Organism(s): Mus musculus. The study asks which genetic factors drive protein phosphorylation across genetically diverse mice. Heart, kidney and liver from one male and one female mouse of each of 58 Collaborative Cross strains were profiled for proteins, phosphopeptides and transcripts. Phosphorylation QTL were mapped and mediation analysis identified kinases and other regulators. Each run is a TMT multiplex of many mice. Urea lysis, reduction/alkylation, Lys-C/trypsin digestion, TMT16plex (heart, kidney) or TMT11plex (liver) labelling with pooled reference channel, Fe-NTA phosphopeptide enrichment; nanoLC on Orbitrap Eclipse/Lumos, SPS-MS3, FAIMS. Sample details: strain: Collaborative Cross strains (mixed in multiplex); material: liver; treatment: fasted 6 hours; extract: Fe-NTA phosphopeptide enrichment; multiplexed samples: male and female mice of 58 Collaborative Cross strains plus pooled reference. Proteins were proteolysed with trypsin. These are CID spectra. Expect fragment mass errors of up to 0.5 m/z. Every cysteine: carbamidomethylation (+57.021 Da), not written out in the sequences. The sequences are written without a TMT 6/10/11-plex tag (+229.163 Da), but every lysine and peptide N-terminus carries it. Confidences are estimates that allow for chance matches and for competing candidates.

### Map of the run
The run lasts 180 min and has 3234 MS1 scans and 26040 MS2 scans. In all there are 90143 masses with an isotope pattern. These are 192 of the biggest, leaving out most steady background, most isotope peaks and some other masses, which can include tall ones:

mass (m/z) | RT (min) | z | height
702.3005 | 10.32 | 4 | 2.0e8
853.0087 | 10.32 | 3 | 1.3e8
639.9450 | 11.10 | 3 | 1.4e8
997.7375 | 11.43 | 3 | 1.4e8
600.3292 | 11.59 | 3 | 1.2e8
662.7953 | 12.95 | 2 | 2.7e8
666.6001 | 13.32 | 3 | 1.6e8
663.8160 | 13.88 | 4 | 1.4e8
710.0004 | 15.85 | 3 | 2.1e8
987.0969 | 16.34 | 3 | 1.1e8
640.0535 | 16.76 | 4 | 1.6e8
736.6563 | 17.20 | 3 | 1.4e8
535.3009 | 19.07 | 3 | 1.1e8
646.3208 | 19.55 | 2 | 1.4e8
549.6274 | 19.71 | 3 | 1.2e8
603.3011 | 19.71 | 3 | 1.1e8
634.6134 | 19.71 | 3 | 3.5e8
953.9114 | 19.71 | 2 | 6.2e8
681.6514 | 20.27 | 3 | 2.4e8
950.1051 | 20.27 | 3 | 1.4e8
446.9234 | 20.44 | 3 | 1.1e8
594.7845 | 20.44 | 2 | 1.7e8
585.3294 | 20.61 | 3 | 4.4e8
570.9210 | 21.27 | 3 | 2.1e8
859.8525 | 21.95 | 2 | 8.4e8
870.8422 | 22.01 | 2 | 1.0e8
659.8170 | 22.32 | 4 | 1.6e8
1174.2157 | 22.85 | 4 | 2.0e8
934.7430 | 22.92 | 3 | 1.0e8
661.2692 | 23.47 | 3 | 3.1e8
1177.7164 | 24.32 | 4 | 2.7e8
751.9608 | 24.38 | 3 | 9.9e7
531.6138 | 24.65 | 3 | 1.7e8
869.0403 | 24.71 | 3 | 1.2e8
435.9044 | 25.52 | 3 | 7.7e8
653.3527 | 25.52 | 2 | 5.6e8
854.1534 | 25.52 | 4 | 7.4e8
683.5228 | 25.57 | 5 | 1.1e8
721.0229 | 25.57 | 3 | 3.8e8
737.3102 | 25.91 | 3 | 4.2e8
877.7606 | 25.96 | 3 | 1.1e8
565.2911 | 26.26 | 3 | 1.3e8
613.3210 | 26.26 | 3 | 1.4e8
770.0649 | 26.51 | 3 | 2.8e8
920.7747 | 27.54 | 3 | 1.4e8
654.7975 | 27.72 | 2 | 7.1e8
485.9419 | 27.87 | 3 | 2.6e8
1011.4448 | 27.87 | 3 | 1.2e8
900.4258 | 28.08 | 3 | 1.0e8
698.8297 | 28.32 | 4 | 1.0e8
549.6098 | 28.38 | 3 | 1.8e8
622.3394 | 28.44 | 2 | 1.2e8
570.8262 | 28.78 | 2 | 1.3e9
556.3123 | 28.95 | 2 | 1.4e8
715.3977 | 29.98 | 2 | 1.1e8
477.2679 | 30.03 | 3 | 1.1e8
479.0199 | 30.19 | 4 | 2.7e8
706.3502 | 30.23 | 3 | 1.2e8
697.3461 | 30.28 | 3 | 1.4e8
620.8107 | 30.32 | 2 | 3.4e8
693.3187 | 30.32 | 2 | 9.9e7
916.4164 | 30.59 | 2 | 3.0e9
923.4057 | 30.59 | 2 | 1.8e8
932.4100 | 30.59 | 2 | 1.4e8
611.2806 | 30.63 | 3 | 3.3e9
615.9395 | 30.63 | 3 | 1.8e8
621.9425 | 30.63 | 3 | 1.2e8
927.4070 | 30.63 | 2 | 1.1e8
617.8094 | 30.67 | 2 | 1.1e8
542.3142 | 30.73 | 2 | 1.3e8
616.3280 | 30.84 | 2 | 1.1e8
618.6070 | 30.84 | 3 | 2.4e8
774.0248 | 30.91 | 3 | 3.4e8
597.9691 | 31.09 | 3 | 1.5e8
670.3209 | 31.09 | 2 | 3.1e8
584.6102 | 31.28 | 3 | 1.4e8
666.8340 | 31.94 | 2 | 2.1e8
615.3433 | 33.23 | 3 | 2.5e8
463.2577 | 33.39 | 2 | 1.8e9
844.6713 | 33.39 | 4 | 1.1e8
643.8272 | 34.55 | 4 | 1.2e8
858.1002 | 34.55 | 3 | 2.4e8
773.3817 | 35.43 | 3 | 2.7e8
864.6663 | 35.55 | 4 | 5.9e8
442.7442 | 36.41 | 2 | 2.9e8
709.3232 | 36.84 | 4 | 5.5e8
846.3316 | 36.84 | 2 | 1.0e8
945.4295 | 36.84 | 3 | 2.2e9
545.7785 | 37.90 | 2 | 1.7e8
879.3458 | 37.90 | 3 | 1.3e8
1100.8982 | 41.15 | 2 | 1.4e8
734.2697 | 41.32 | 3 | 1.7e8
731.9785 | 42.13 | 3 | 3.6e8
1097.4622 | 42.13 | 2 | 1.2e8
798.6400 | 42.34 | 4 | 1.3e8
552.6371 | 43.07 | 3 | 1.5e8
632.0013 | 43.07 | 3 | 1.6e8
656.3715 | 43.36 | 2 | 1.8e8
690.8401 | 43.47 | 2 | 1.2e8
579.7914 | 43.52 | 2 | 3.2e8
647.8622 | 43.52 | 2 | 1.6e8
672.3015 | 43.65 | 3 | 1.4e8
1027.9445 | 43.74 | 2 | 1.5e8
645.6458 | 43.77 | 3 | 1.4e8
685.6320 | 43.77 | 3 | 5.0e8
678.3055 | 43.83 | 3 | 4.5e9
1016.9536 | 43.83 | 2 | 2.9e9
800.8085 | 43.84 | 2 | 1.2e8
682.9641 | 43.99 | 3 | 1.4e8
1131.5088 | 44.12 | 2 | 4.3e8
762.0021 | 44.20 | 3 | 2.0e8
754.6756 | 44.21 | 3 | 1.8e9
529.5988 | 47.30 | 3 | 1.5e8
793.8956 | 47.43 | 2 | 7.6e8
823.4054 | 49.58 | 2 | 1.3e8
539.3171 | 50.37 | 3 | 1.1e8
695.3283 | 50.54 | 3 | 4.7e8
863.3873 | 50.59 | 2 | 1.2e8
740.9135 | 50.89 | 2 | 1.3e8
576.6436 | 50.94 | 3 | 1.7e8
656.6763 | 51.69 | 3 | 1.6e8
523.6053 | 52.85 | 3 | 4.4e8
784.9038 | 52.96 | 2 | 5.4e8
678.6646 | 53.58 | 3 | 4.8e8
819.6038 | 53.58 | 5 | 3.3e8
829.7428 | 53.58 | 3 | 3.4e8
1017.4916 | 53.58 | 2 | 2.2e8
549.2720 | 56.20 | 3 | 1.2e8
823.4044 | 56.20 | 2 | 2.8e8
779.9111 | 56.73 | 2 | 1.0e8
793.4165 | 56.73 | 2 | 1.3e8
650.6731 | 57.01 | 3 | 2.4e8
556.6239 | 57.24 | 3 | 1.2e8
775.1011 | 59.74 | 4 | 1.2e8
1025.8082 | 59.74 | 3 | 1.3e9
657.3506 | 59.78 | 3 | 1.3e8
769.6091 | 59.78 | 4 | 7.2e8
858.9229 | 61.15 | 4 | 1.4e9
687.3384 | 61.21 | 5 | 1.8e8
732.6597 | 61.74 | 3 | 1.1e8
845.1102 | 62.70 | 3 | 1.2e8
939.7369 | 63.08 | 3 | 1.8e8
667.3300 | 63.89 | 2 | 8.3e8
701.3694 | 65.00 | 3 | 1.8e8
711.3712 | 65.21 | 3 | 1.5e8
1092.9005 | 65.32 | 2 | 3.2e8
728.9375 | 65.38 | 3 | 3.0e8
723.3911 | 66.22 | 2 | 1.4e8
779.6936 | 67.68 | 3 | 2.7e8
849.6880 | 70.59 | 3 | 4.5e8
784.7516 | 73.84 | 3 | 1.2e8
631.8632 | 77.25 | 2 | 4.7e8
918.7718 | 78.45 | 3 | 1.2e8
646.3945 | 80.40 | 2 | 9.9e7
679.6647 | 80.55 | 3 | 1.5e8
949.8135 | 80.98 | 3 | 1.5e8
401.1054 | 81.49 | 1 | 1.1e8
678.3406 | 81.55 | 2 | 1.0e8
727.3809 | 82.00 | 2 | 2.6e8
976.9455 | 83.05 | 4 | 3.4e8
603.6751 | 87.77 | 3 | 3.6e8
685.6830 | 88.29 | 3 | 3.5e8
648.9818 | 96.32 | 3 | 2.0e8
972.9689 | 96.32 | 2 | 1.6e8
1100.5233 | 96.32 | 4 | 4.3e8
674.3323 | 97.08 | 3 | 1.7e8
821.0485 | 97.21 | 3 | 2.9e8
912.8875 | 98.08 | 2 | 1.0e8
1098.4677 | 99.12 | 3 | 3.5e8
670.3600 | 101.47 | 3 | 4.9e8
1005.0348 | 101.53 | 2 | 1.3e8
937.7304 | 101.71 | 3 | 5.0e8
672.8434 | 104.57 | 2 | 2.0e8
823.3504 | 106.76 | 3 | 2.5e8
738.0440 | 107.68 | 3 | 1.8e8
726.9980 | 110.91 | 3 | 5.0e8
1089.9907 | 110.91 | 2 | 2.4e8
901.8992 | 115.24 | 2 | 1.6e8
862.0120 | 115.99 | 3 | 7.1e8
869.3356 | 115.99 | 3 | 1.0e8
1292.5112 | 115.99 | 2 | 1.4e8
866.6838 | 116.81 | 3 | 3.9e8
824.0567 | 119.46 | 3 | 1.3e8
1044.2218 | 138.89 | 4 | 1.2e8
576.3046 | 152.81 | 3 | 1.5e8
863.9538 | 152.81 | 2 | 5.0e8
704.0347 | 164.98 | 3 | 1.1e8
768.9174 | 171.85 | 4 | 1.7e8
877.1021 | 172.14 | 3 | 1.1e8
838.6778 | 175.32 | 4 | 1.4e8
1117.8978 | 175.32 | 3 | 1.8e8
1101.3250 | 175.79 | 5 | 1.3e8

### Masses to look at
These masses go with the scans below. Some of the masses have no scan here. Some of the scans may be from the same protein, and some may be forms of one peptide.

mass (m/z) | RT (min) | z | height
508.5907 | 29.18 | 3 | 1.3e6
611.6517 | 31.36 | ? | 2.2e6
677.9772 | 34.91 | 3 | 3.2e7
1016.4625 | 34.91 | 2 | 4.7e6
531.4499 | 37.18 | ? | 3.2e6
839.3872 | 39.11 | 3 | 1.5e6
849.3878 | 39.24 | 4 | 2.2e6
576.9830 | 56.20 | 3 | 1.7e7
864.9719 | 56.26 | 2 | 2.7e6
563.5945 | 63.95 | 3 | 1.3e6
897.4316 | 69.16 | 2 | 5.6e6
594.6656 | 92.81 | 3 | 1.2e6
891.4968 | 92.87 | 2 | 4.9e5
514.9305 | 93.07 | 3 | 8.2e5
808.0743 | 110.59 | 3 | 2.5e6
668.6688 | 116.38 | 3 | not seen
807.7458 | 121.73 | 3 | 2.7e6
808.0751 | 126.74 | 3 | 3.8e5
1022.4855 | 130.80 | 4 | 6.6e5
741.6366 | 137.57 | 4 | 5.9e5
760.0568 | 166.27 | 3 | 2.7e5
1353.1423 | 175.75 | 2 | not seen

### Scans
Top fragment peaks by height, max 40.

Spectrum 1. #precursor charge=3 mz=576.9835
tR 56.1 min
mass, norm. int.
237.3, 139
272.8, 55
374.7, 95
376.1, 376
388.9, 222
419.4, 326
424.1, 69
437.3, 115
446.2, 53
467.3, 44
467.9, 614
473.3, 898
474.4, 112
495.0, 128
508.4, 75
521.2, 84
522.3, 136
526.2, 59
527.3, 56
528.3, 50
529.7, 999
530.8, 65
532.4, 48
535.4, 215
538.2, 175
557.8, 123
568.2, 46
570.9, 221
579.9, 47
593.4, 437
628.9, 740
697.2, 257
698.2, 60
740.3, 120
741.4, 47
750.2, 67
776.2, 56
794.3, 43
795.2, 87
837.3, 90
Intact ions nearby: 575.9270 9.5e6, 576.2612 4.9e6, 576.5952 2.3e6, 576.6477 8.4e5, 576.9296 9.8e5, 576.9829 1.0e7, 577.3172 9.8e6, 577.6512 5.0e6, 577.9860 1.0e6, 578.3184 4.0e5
Peak assignments: 376.1 is y1+ +K | 473.3 is y2+ +P | 237.3 is y2++ | 495.0 is y7++ | 446.2 is b2+ +SE | 740.3 is b4+ +IT[Phospho] | 837.3 is b5+ +P | 419.4 is b5++ | 467.9 is b6++ +P | 628.9 is b9++ +PPQ | 593.4 is y9-H3PO4++ | 467.3 is b7-H3PO4++ | 579.9 is b9-H3PO4++ | 570.9 is p-H2O+++ | 474.4 is y2+ M+1 | 741.4 is b4+ M+1
Call: SEIT[Phospho]PPPPQPK, 0.85; or S[Phospho]EITPPPPQPK, 0.10

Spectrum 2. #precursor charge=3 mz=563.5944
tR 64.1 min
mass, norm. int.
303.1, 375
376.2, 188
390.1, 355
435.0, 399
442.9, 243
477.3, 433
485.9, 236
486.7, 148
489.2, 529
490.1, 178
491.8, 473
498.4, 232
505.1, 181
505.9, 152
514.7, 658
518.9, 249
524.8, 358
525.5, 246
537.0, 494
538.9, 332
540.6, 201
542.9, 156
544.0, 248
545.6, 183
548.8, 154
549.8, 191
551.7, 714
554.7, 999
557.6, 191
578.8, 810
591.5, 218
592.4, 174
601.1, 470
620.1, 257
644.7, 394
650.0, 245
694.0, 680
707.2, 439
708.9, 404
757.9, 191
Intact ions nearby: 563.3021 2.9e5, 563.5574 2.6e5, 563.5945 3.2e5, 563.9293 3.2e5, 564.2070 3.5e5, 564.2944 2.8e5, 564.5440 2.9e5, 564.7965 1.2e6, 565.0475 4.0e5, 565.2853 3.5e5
Peak assignments: none made
Call: not identified

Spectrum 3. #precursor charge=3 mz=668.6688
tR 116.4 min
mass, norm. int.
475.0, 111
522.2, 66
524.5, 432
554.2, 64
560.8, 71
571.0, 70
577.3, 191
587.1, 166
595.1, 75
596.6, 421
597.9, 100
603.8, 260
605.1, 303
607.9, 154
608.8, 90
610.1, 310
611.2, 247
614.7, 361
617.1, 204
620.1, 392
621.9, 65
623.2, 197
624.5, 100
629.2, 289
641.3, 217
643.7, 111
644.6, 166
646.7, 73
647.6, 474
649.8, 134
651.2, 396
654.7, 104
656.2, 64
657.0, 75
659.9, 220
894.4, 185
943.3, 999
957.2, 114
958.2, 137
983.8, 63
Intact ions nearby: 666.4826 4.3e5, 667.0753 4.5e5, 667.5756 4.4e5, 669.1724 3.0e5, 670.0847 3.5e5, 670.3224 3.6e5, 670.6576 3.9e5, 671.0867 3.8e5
Peak assignments: 577.3 is b3+ +TFV | 524.5 is b7++
Call: TFVQENVYDEFVER, 0.60

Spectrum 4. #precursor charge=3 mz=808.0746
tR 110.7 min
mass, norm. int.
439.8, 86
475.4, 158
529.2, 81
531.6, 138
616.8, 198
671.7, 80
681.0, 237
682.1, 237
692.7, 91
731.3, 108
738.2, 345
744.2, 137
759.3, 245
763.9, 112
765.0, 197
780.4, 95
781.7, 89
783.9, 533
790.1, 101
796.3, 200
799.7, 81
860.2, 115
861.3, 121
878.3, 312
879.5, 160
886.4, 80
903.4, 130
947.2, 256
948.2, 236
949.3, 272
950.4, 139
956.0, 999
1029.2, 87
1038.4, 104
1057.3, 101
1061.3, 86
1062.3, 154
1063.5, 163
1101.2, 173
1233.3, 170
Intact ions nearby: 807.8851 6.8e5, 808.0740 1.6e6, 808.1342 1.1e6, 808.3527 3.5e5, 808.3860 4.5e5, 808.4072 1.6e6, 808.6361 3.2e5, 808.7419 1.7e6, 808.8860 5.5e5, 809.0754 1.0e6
Peak assignments: 731.3 is y6+ | 860.2 is y7+ +E | 947.2 is y8+ +S | 616.8 is y11++ +N[Deamidated]GL | 765.0 is b5+ | 878.3 is b6+ +I | 949.3 is b7+ +A | 1062.3 is b8+ +L | 682.1 is b11++ +QN[Deamidated]G | 738.2 is b12++ +L | 781.7 is b13++ +S | 780.4 is b6-H3PO4+ | 950.4 is b7+ M+1
Call: T[Phospho]ASPVIALQN[Deamidated]GLSEDEALQR, 0.65; or TAS[Phospho]PVIALQNGLSEDEALQR at M+1, 0.10

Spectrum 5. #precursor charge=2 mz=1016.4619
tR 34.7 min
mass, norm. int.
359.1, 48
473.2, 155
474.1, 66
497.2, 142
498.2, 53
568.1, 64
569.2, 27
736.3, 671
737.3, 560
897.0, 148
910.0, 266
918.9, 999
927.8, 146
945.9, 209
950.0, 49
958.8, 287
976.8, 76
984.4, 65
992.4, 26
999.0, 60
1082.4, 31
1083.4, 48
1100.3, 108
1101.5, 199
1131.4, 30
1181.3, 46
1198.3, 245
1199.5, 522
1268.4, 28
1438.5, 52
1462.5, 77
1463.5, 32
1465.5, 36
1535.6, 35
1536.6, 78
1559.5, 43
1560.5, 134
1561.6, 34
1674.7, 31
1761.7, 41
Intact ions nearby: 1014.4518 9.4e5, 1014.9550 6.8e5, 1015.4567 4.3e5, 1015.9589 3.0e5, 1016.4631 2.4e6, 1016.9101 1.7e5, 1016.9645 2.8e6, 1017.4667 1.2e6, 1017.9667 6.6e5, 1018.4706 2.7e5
Peak assignments: 497.2 is y4+ | 568.1 is y5+ +A | 1101.5 is y10+ | 1462.5 is y13+ +PS[Phospho]P | 1559.5 is y14+ +P | 359.1 is b1+ +E | 473.2 is b2+ +N | 1535.6 is b12+ | 1083.4 is y10-H2O+ | 1268.4 is a9+ | 736.3 is y7+ or b5-H3PO4+ | 1198.3 is y11+ or b9-H3PO4+ | 474.1 is b2+ M+1 | 498.2 is y4+ M+1 | 569.2 is y5+ M+1 | 1463.5 is y13+ M+1
Call: ENPPS[Phospho]PPTS[Phospho]PAAPQPR, 0.85; or ENPPSPPT[Phospho]S[Phospho]PAAPQPR, 0.05; or ENPPS[Phospho]PPT[Phospho]SPAAPQPR, 0.05

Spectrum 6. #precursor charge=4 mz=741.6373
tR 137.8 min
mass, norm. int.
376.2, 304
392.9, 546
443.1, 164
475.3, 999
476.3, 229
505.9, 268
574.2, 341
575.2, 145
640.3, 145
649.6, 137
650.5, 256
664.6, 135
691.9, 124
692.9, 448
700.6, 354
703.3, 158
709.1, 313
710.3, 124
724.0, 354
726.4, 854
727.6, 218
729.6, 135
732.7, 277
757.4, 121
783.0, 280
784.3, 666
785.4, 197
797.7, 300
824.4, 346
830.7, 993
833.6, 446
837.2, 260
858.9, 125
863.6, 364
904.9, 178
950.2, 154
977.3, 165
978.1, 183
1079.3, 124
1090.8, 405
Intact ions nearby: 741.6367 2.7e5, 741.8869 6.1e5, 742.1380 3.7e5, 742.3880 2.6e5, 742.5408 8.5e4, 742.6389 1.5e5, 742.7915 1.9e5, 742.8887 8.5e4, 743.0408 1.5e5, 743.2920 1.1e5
Peak assignments: 376.2 is y1+ +K | 475.3 is y2+ +V | 574.2 is y3+ +V | 784.3 is y5+ +PL | 392.9 is y5++ | 505.9 is y7++ +PE | 649.6 is y9++ +CQ | 700.6 is y10++ +T | 757.4 is y11++ +L | 837.2 is b6+ | 950.2 is b7+ +L | 1079.3 is b8+ +E | 726.4 is b11++ +DQE | 783.0 is b12++ +L | 833.6 is b13++ +T | 1090.8 is b17++ | 640.3 is b5-H3PO4+ | 824.4 is b13-H2O++ | 977.3 is b15++ or b16-H3PO4++ | 476.3 is y2+ M+1 | 575.2 is y3+ M+1 | 785.4 is y5+ M+1
Call: GGS[Phospho]VQVLEDQELTCQPEPLVVK, 0.98

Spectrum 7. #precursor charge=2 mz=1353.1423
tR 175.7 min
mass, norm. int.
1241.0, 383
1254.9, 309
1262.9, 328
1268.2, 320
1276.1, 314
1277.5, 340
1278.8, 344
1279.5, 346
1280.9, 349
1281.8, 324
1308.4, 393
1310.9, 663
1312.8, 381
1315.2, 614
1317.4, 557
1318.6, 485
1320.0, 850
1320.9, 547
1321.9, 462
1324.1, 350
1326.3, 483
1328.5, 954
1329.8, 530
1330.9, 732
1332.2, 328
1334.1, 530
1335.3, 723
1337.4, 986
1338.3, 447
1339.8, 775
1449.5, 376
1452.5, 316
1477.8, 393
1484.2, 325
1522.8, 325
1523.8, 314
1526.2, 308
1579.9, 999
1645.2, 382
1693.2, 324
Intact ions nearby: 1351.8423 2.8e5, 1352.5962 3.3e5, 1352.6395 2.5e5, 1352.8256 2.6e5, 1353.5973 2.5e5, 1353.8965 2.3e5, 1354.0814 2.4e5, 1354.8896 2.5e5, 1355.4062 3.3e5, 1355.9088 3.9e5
Peak assignments: none made
Call: unidentified

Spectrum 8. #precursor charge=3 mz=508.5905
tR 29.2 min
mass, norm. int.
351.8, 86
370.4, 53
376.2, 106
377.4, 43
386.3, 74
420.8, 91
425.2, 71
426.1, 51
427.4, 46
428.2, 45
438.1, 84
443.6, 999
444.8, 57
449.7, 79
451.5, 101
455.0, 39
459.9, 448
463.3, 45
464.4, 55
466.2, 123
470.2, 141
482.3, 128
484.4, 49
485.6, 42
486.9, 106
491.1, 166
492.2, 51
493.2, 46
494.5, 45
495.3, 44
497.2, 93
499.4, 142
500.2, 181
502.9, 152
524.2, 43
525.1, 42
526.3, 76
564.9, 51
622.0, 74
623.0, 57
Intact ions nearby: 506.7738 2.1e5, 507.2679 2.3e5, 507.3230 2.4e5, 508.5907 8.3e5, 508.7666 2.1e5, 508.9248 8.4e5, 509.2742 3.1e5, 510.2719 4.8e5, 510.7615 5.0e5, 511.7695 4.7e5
Peak assignments: 425.2 is y3+ +IHR | 466.2 is a2+ | 502.9 is p-H2O+++
Call: S[Phospho]PQYSQVIHR, 0.70; or SPQYS[Phospho]QVIHR, 0.15; or SPQY[Phospho]SQVIHR, 0.10

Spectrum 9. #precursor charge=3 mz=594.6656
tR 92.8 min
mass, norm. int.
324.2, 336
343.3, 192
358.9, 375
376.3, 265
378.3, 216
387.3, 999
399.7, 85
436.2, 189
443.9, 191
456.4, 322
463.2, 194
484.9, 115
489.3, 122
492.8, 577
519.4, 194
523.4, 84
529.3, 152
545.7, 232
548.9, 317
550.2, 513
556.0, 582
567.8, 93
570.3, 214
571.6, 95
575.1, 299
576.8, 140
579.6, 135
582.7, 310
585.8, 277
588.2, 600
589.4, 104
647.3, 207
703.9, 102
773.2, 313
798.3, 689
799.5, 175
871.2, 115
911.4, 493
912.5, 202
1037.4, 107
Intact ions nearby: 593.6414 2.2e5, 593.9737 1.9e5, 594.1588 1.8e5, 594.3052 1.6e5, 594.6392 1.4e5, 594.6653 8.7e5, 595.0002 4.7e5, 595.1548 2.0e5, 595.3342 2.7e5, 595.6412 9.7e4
Peak assignments: 376.3 is y1+ +K | 463.2 is y2+ +S | 550.2 is y3+ +S | 647.3 is y4+ +P | 324.2 is y4++ | 871.2 is y6+ +GS[Phospho] | 436.2 is y6++ | 492.8 is y7++ +I | 489.3 is b3+ +AST | 588.2 is b4+ +V | 798.3 is b6+ +PI | 399.7 is b6++ | 911.4 is b7+ +I | 456.4 is b7++ | 484.9 is b8++ +G | 703.9 is b12++ | 387.3 is y6-H3PO4++ | 443.9 is y7-H3PO4++ | 570.3 is b4-H2O+ | 519.4 is b9-H3PO4++ | 567.8 is b10-H3PO4++ | 548.9 is y9-H3PO4++ or y8++ | 589.4 is b4+ M+1 | 799.5 is b6+ M+1 | 912.5 is b7+ M+1
Call: ASTVPIIGS[Phospho]PSSK, 0.99

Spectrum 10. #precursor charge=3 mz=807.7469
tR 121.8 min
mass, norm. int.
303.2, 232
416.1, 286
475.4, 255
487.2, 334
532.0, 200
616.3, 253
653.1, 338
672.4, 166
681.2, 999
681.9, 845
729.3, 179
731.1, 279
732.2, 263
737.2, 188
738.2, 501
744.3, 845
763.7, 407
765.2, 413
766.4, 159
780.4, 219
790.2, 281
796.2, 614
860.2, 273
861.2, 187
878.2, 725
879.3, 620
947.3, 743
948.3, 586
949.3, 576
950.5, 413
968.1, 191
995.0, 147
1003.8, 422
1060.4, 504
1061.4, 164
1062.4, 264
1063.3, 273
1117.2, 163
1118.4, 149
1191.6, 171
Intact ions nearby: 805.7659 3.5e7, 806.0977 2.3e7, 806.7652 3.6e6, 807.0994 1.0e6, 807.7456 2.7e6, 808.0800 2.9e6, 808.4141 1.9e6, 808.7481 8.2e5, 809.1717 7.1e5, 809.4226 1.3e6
Peak assignments: 416.1 is y3+ +LQR | 487.2 is y4+ +A | 731.1 is y6+ +DE | 860.2 is y7+ +E | 947.3 is y8+ +S | 1060.4 is y9+ +L | 765.2 is b5+ | 1062.4 is b8+ +IAL | 653.1 is b10++ +QN | 681.2 is b11++ +G | 738.2 is b12++ +L | 968.1 is b16++ | 1003.8 is b17++ +A | 780.4 is b6-H3PO4+ | 672.4 is b11-H2O++ | 303.2 is y2+ or a1+ | 616.3 is y11++ or y5+ | 729.3 is b12-H2O++ or b12-NH3++ | 737.2 is a5+ or y13++ | 878.2 is b6+ or y16++ | 766.4 is b5+ M+1 | 861.2 is y7+ M+1 | 1061.4 is y9+ M+1
Call: TAS[Phospho]PVIALQNGLSEDEALQR, 0.95

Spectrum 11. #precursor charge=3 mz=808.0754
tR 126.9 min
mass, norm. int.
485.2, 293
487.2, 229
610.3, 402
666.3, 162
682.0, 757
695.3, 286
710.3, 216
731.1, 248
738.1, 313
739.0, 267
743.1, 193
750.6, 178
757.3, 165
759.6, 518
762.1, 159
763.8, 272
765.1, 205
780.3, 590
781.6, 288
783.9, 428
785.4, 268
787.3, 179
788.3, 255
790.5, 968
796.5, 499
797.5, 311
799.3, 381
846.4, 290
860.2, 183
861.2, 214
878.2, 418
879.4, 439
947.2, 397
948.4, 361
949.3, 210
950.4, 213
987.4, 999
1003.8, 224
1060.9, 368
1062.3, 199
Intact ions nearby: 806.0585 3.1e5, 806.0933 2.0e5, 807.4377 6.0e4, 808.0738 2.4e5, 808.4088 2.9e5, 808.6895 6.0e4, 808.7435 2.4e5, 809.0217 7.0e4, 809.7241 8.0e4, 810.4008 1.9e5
Peak assignments: 487.2 is y4+ | 731.1 is y6+ +DE | 860.2 is y7+ +E | 947.2 is y8+ +S | 879.4 is y16++ | 765.1 is b5+ | 878.2 is b6+ +I | 1062.3 is b8+ +AL | 682.0 is b11++ +QN[Deamidated]G | 738.1 is b12++ +L | 846.4 is b14++ +SE | 1003.8 is b17++ +DEA | 1060.9 is b18++ +L | 763.8 is y14-H2O++ | 780.3 is b6-H3PO4+
Call: T[Phospho]ASPVIALQN[Deamidated]GLSEDEALQR, 0.45

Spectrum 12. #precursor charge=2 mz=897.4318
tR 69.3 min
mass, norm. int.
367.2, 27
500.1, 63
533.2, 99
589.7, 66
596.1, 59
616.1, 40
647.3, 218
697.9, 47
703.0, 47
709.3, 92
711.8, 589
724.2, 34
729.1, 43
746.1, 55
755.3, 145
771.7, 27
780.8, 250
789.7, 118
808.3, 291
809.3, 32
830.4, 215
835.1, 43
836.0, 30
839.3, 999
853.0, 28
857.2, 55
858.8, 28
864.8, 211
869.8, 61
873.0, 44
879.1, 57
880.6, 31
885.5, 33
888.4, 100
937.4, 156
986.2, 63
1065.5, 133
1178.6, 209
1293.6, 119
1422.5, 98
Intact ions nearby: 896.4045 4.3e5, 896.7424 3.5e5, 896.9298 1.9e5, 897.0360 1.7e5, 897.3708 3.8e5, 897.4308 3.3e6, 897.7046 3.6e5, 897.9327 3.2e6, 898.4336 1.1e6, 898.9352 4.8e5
Peak assignments: 616.1 is y5+ | 729.1 is y6+ +L | 857.2 is y7+ +Q | 986.2 is y8+ +E | 367.2 is b1+ +H | 596.1 is b3+ +TQ | 709.3 is b4+ +L | 808.3 is b5+ +V | 937.4 is b6+ +E | 1065.5 is b7+ +Q | 533.2 is b7++ | 1178.6 is b8+ +L | 589.7 is b8++ | 1293.6 is b9+ +D | 647.3 is b9++ | 1422.5 is b10+ +E | 711.8 is b10++ | 755.3 is b11++ +S | 839.3 is b12++ +S[Phospho] | 789.7 is b12-H3PO4++ | 888.4 is p-H2O++ | 809.3 is b5+ M+1
Call: HTQLVEQLDESS[Phospho]V, 0.65; or HTQLVEQLDES[Phospho]SV, 0.35

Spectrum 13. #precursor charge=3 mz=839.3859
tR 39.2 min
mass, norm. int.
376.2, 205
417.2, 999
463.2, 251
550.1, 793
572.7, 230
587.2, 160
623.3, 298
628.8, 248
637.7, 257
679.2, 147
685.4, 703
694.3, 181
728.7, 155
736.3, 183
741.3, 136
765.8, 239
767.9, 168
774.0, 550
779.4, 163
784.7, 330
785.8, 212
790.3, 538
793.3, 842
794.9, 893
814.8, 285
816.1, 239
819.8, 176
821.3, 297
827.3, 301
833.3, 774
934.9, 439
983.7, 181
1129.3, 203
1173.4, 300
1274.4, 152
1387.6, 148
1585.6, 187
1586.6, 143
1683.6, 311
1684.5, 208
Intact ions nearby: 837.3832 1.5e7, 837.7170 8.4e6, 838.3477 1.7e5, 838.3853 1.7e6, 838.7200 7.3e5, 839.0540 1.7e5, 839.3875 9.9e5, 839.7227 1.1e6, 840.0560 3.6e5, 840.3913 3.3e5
Peak assignments: 376.2 is y1+ +K | 463.2 is y2+ +S | 550.1 is y3+ +S | 679.2 is y4+ +E | 736.3 is y5+ +G | 833.3 is y6+ +P | 417.2 is y6++ | 1129.3 is y8+ +S[Phospho]E | 816.1 is b5+ | 1173.4 is b8+ +NNE | 587.2 is b8++ | 1274.4 is b9+ +T | 637.7 is b9++ | 1387.6 is b10+ +L | 694.3 is b10++ | 1683.6 is b12+ +S[Phospho]E | 983.7 is b15++ +PGE | 572.7 is y9-H3PO4++ | 623.3 is y10-H3PO4++ | 784.7 is y12-H2O++ | 628.8 is b9-H2O++ | 685.4 is b10-H2O++ | 728.7 is b11-H3PO4++ | 1585.6 is b12-H3PO4+ | 793.3 is b12-H3PO4++ | 934.9 is b15-H3PO4++ | 1684.5 is b12+ M+1
Call: VENDENNETLS[Phospho]EPGESSK, 0.98

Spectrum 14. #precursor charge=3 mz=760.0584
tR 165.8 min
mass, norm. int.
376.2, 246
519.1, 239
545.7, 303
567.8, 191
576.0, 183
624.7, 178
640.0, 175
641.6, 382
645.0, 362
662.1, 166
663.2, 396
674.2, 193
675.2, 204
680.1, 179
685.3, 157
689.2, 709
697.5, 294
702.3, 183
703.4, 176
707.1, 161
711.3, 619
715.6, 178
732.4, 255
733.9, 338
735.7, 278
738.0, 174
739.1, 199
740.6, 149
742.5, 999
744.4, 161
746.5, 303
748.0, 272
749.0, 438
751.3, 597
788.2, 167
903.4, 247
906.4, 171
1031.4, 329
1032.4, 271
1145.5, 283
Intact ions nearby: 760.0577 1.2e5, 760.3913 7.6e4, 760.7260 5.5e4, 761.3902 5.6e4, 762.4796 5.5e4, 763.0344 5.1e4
Peak assignments: 674.2 is y6+ | 1031.4 is y9+ +EDI | 641.6 is y11++ +HL | 567.8 is b8++ | 624.7 is b9++ +L | 689.2 is b10++ +E | 746.5 is b11++ +D | 685.3 is b5-H2O+ | 640.0 is b10-H3PO4++ | 697.5 is b11-H3PO4++ | 903.4 is b15-H3PO4++ | 675.2 is a5+ | 1032.4 is y9+ M+1
Call: ASLSDLT[Phospho]HLEDIEGLTVR, 0.75; or ASLS[Phospho]DLTHLEDIEGLTVR, 0.10; or AS[Phospho]LSDLTHLEDIEGLTVR, 0.10

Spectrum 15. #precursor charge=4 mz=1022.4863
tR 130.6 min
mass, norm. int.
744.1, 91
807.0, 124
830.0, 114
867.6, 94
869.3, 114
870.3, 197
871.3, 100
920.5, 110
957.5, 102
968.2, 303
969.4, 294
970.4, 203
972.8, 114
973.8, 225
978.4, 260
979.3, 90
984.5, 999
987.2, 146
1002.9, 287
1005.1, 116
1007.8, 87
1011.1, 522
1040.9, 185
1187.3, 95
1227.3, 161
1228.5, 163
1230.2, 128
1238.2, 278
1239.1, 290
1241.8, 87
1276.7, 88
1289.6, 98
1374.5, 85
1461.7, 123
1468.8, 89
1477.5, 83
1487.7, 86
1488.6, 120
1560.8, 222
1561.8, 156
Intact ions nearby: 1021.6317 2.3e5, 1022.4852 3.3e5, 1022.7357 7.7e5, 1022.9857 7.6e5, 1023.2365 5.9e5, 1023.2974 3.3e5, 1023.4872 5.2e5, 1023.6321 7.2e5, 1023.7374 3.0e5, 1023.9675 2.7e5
Peak assignments: 870.3 is y7+ | 1227.3 is y10+ +NNE | 1238.2 is y20++ | 984.5 is y24+++ | 869.3 is b7+ | 968.2 is b8+ +V | 1374.5 is b23++ | 920.5 is b17-H3PO4++ | 1487.7 is b25++ or y12+ | 871.3 is y7+ M+1
Call: SAAATS[Phospho]AVPAPNHQPEVFCNQIFINNEWHDAVSR, 0.40; or SAAAT[Phospho]SAVPAPNHQPEVFCNQIFINNEWHDAVSR, 0.25; or S[Phospho]AAATSAVPAPNHQPEVFCNQIFINNEWHDAVSR, 0.25

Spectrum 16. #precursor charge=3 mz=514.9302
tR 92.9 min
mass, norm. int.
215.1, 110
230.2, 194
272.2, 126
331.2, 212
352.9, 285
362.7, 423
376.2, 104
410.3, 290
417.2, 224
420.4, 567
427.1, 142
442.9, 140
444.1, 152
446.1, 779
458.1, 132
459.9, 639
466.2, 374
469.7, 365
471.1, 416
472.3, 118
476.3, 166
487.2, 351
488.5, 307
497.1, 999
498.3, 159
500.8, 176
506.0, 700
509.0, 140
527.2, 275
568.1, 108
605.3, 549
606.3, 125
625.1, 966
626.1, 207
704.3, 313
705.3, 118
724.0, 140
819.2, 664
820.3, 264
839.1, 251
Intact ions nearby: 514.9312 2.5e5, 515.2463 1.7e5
Peak assignments: 568.1 is y4+ | 625.1 is y5+ +G | 362.7 is y6++ +V | 839.1 is y7+ +D | 420.4 is y7++ | 469.7 is y8++ +V | 605.3 is b3+ +IYV | 704.3 is b4+ +V | 819.2 is b5+ +D | 410.3 is b5++ | 459.9 is b6++ +V | 488.5 is b7++ +G | 509.0 is p-H2O+++ | 606.3 is b3+ M+1 | 705.3 is b4+ M+1 | 820.3 is b5+ M+1
Call: IYVVDVGS[Phospho]EPR, 0.99

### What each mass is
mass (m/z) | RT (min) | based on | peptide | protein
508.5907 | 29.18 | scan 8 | S[Phospho]PQYSQVIHR (site uncertain) | Selenbp2 (or a close relative)
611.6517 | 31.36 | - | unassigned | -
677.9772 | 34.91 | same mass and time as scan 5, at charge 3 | ENPPS[Phospho]PPTS[Phospho]PAAPQPR (site uncertain) | Sfr1
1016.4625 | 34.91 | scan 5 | ENPPS[Phospho]PPTS[Phospho]PAAPQPR (site uncertain) | Sfr1
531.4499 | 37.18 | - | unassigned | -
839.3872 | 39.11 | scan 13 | VENDENNETLS[Phospho]EPGESSK | Sfr1
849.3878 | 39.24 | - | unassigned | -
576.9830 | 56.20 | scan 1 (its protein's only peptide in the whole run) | SEIT[Phospho]PPPPQPK (site uncertain) | Dbt (rests on one peptide)
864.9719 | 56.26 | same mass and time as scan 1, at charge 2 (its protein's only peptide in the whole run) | SEIT[Phospho]PPPPQPK (site uncertain) | Dbt (rests on one peptide)
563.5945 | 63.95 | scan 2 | unassigned | -
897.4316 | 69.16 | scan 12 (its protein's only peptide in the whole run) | HTQLVEQLDESS[Phospho]V (site uncertain) | Sema4g (rests on one peptide)
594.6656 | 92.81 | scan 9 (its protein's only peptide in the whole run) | ASTVPIIGS[Phospho]PSSK | Fam13a (rests on one peptide)
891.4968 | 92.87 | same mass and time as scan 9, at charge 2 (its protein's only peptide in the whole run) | ASTVPIIGS[Phospho]PSSK | Fam13a (rests on one peptide)
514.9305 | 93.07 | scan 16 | IYVVDVGS[Phospho]EPR | Selenbp2 (or a close relative)
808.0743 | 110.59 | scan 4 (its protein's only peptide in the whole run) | T[Phospho]ASPVIALQN[Deamidated]GLSEDEALQR (uncertain) | Zfand2b, if the peptide is right (rests on one peptide)
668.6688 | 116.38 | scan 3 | TFVQENVYDEFVER (uncertain) | Aldh2, if the peptide is right
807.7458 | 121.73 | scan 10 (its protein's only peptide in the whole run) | TAS[Phospho]PVIALQNGLSEDEALQR | Zfand2b (rests on one peptide)
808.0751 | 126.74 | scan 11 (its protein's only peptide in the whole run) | T[Phospho]ASPVIALQN[Deamidated]GLSEDEALQR (only a guess) | Zfand2b, if the peptide is right (rests on one peptide)
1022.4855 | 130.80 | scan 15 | SAAATS[Phospho]AVPAPNHQPEVFCNQIFINNEWHDAVSR (site uncertain) | Aldh2
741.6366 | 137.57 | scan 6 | GGS[Phospho]VQVLEDQELTCQPEPLVVK | Selenbp2 (or a close relative)
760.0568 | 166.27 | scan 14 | ASLSDLT[Phospho]HLEDIEGLTVR (site uncertain) | Rffl
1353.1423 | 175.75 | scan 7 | unassigned | -

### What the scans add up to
- Scans 5 and 13: 2 peptides of Swi5-dependent recombination DNA repair protein 1 homolog (Sfr1, Q8BP27). These scans cover residues 63-78 and 153-170 of its 319 residues.
- Scans 6, 8 and 16: 3 peptides of Selenium-binding protein 2 (Selenbp2, Q63836). These scans cover residues 53-62, 104-114 and 358-379 of its 472 residues. Each could also come from a close relative.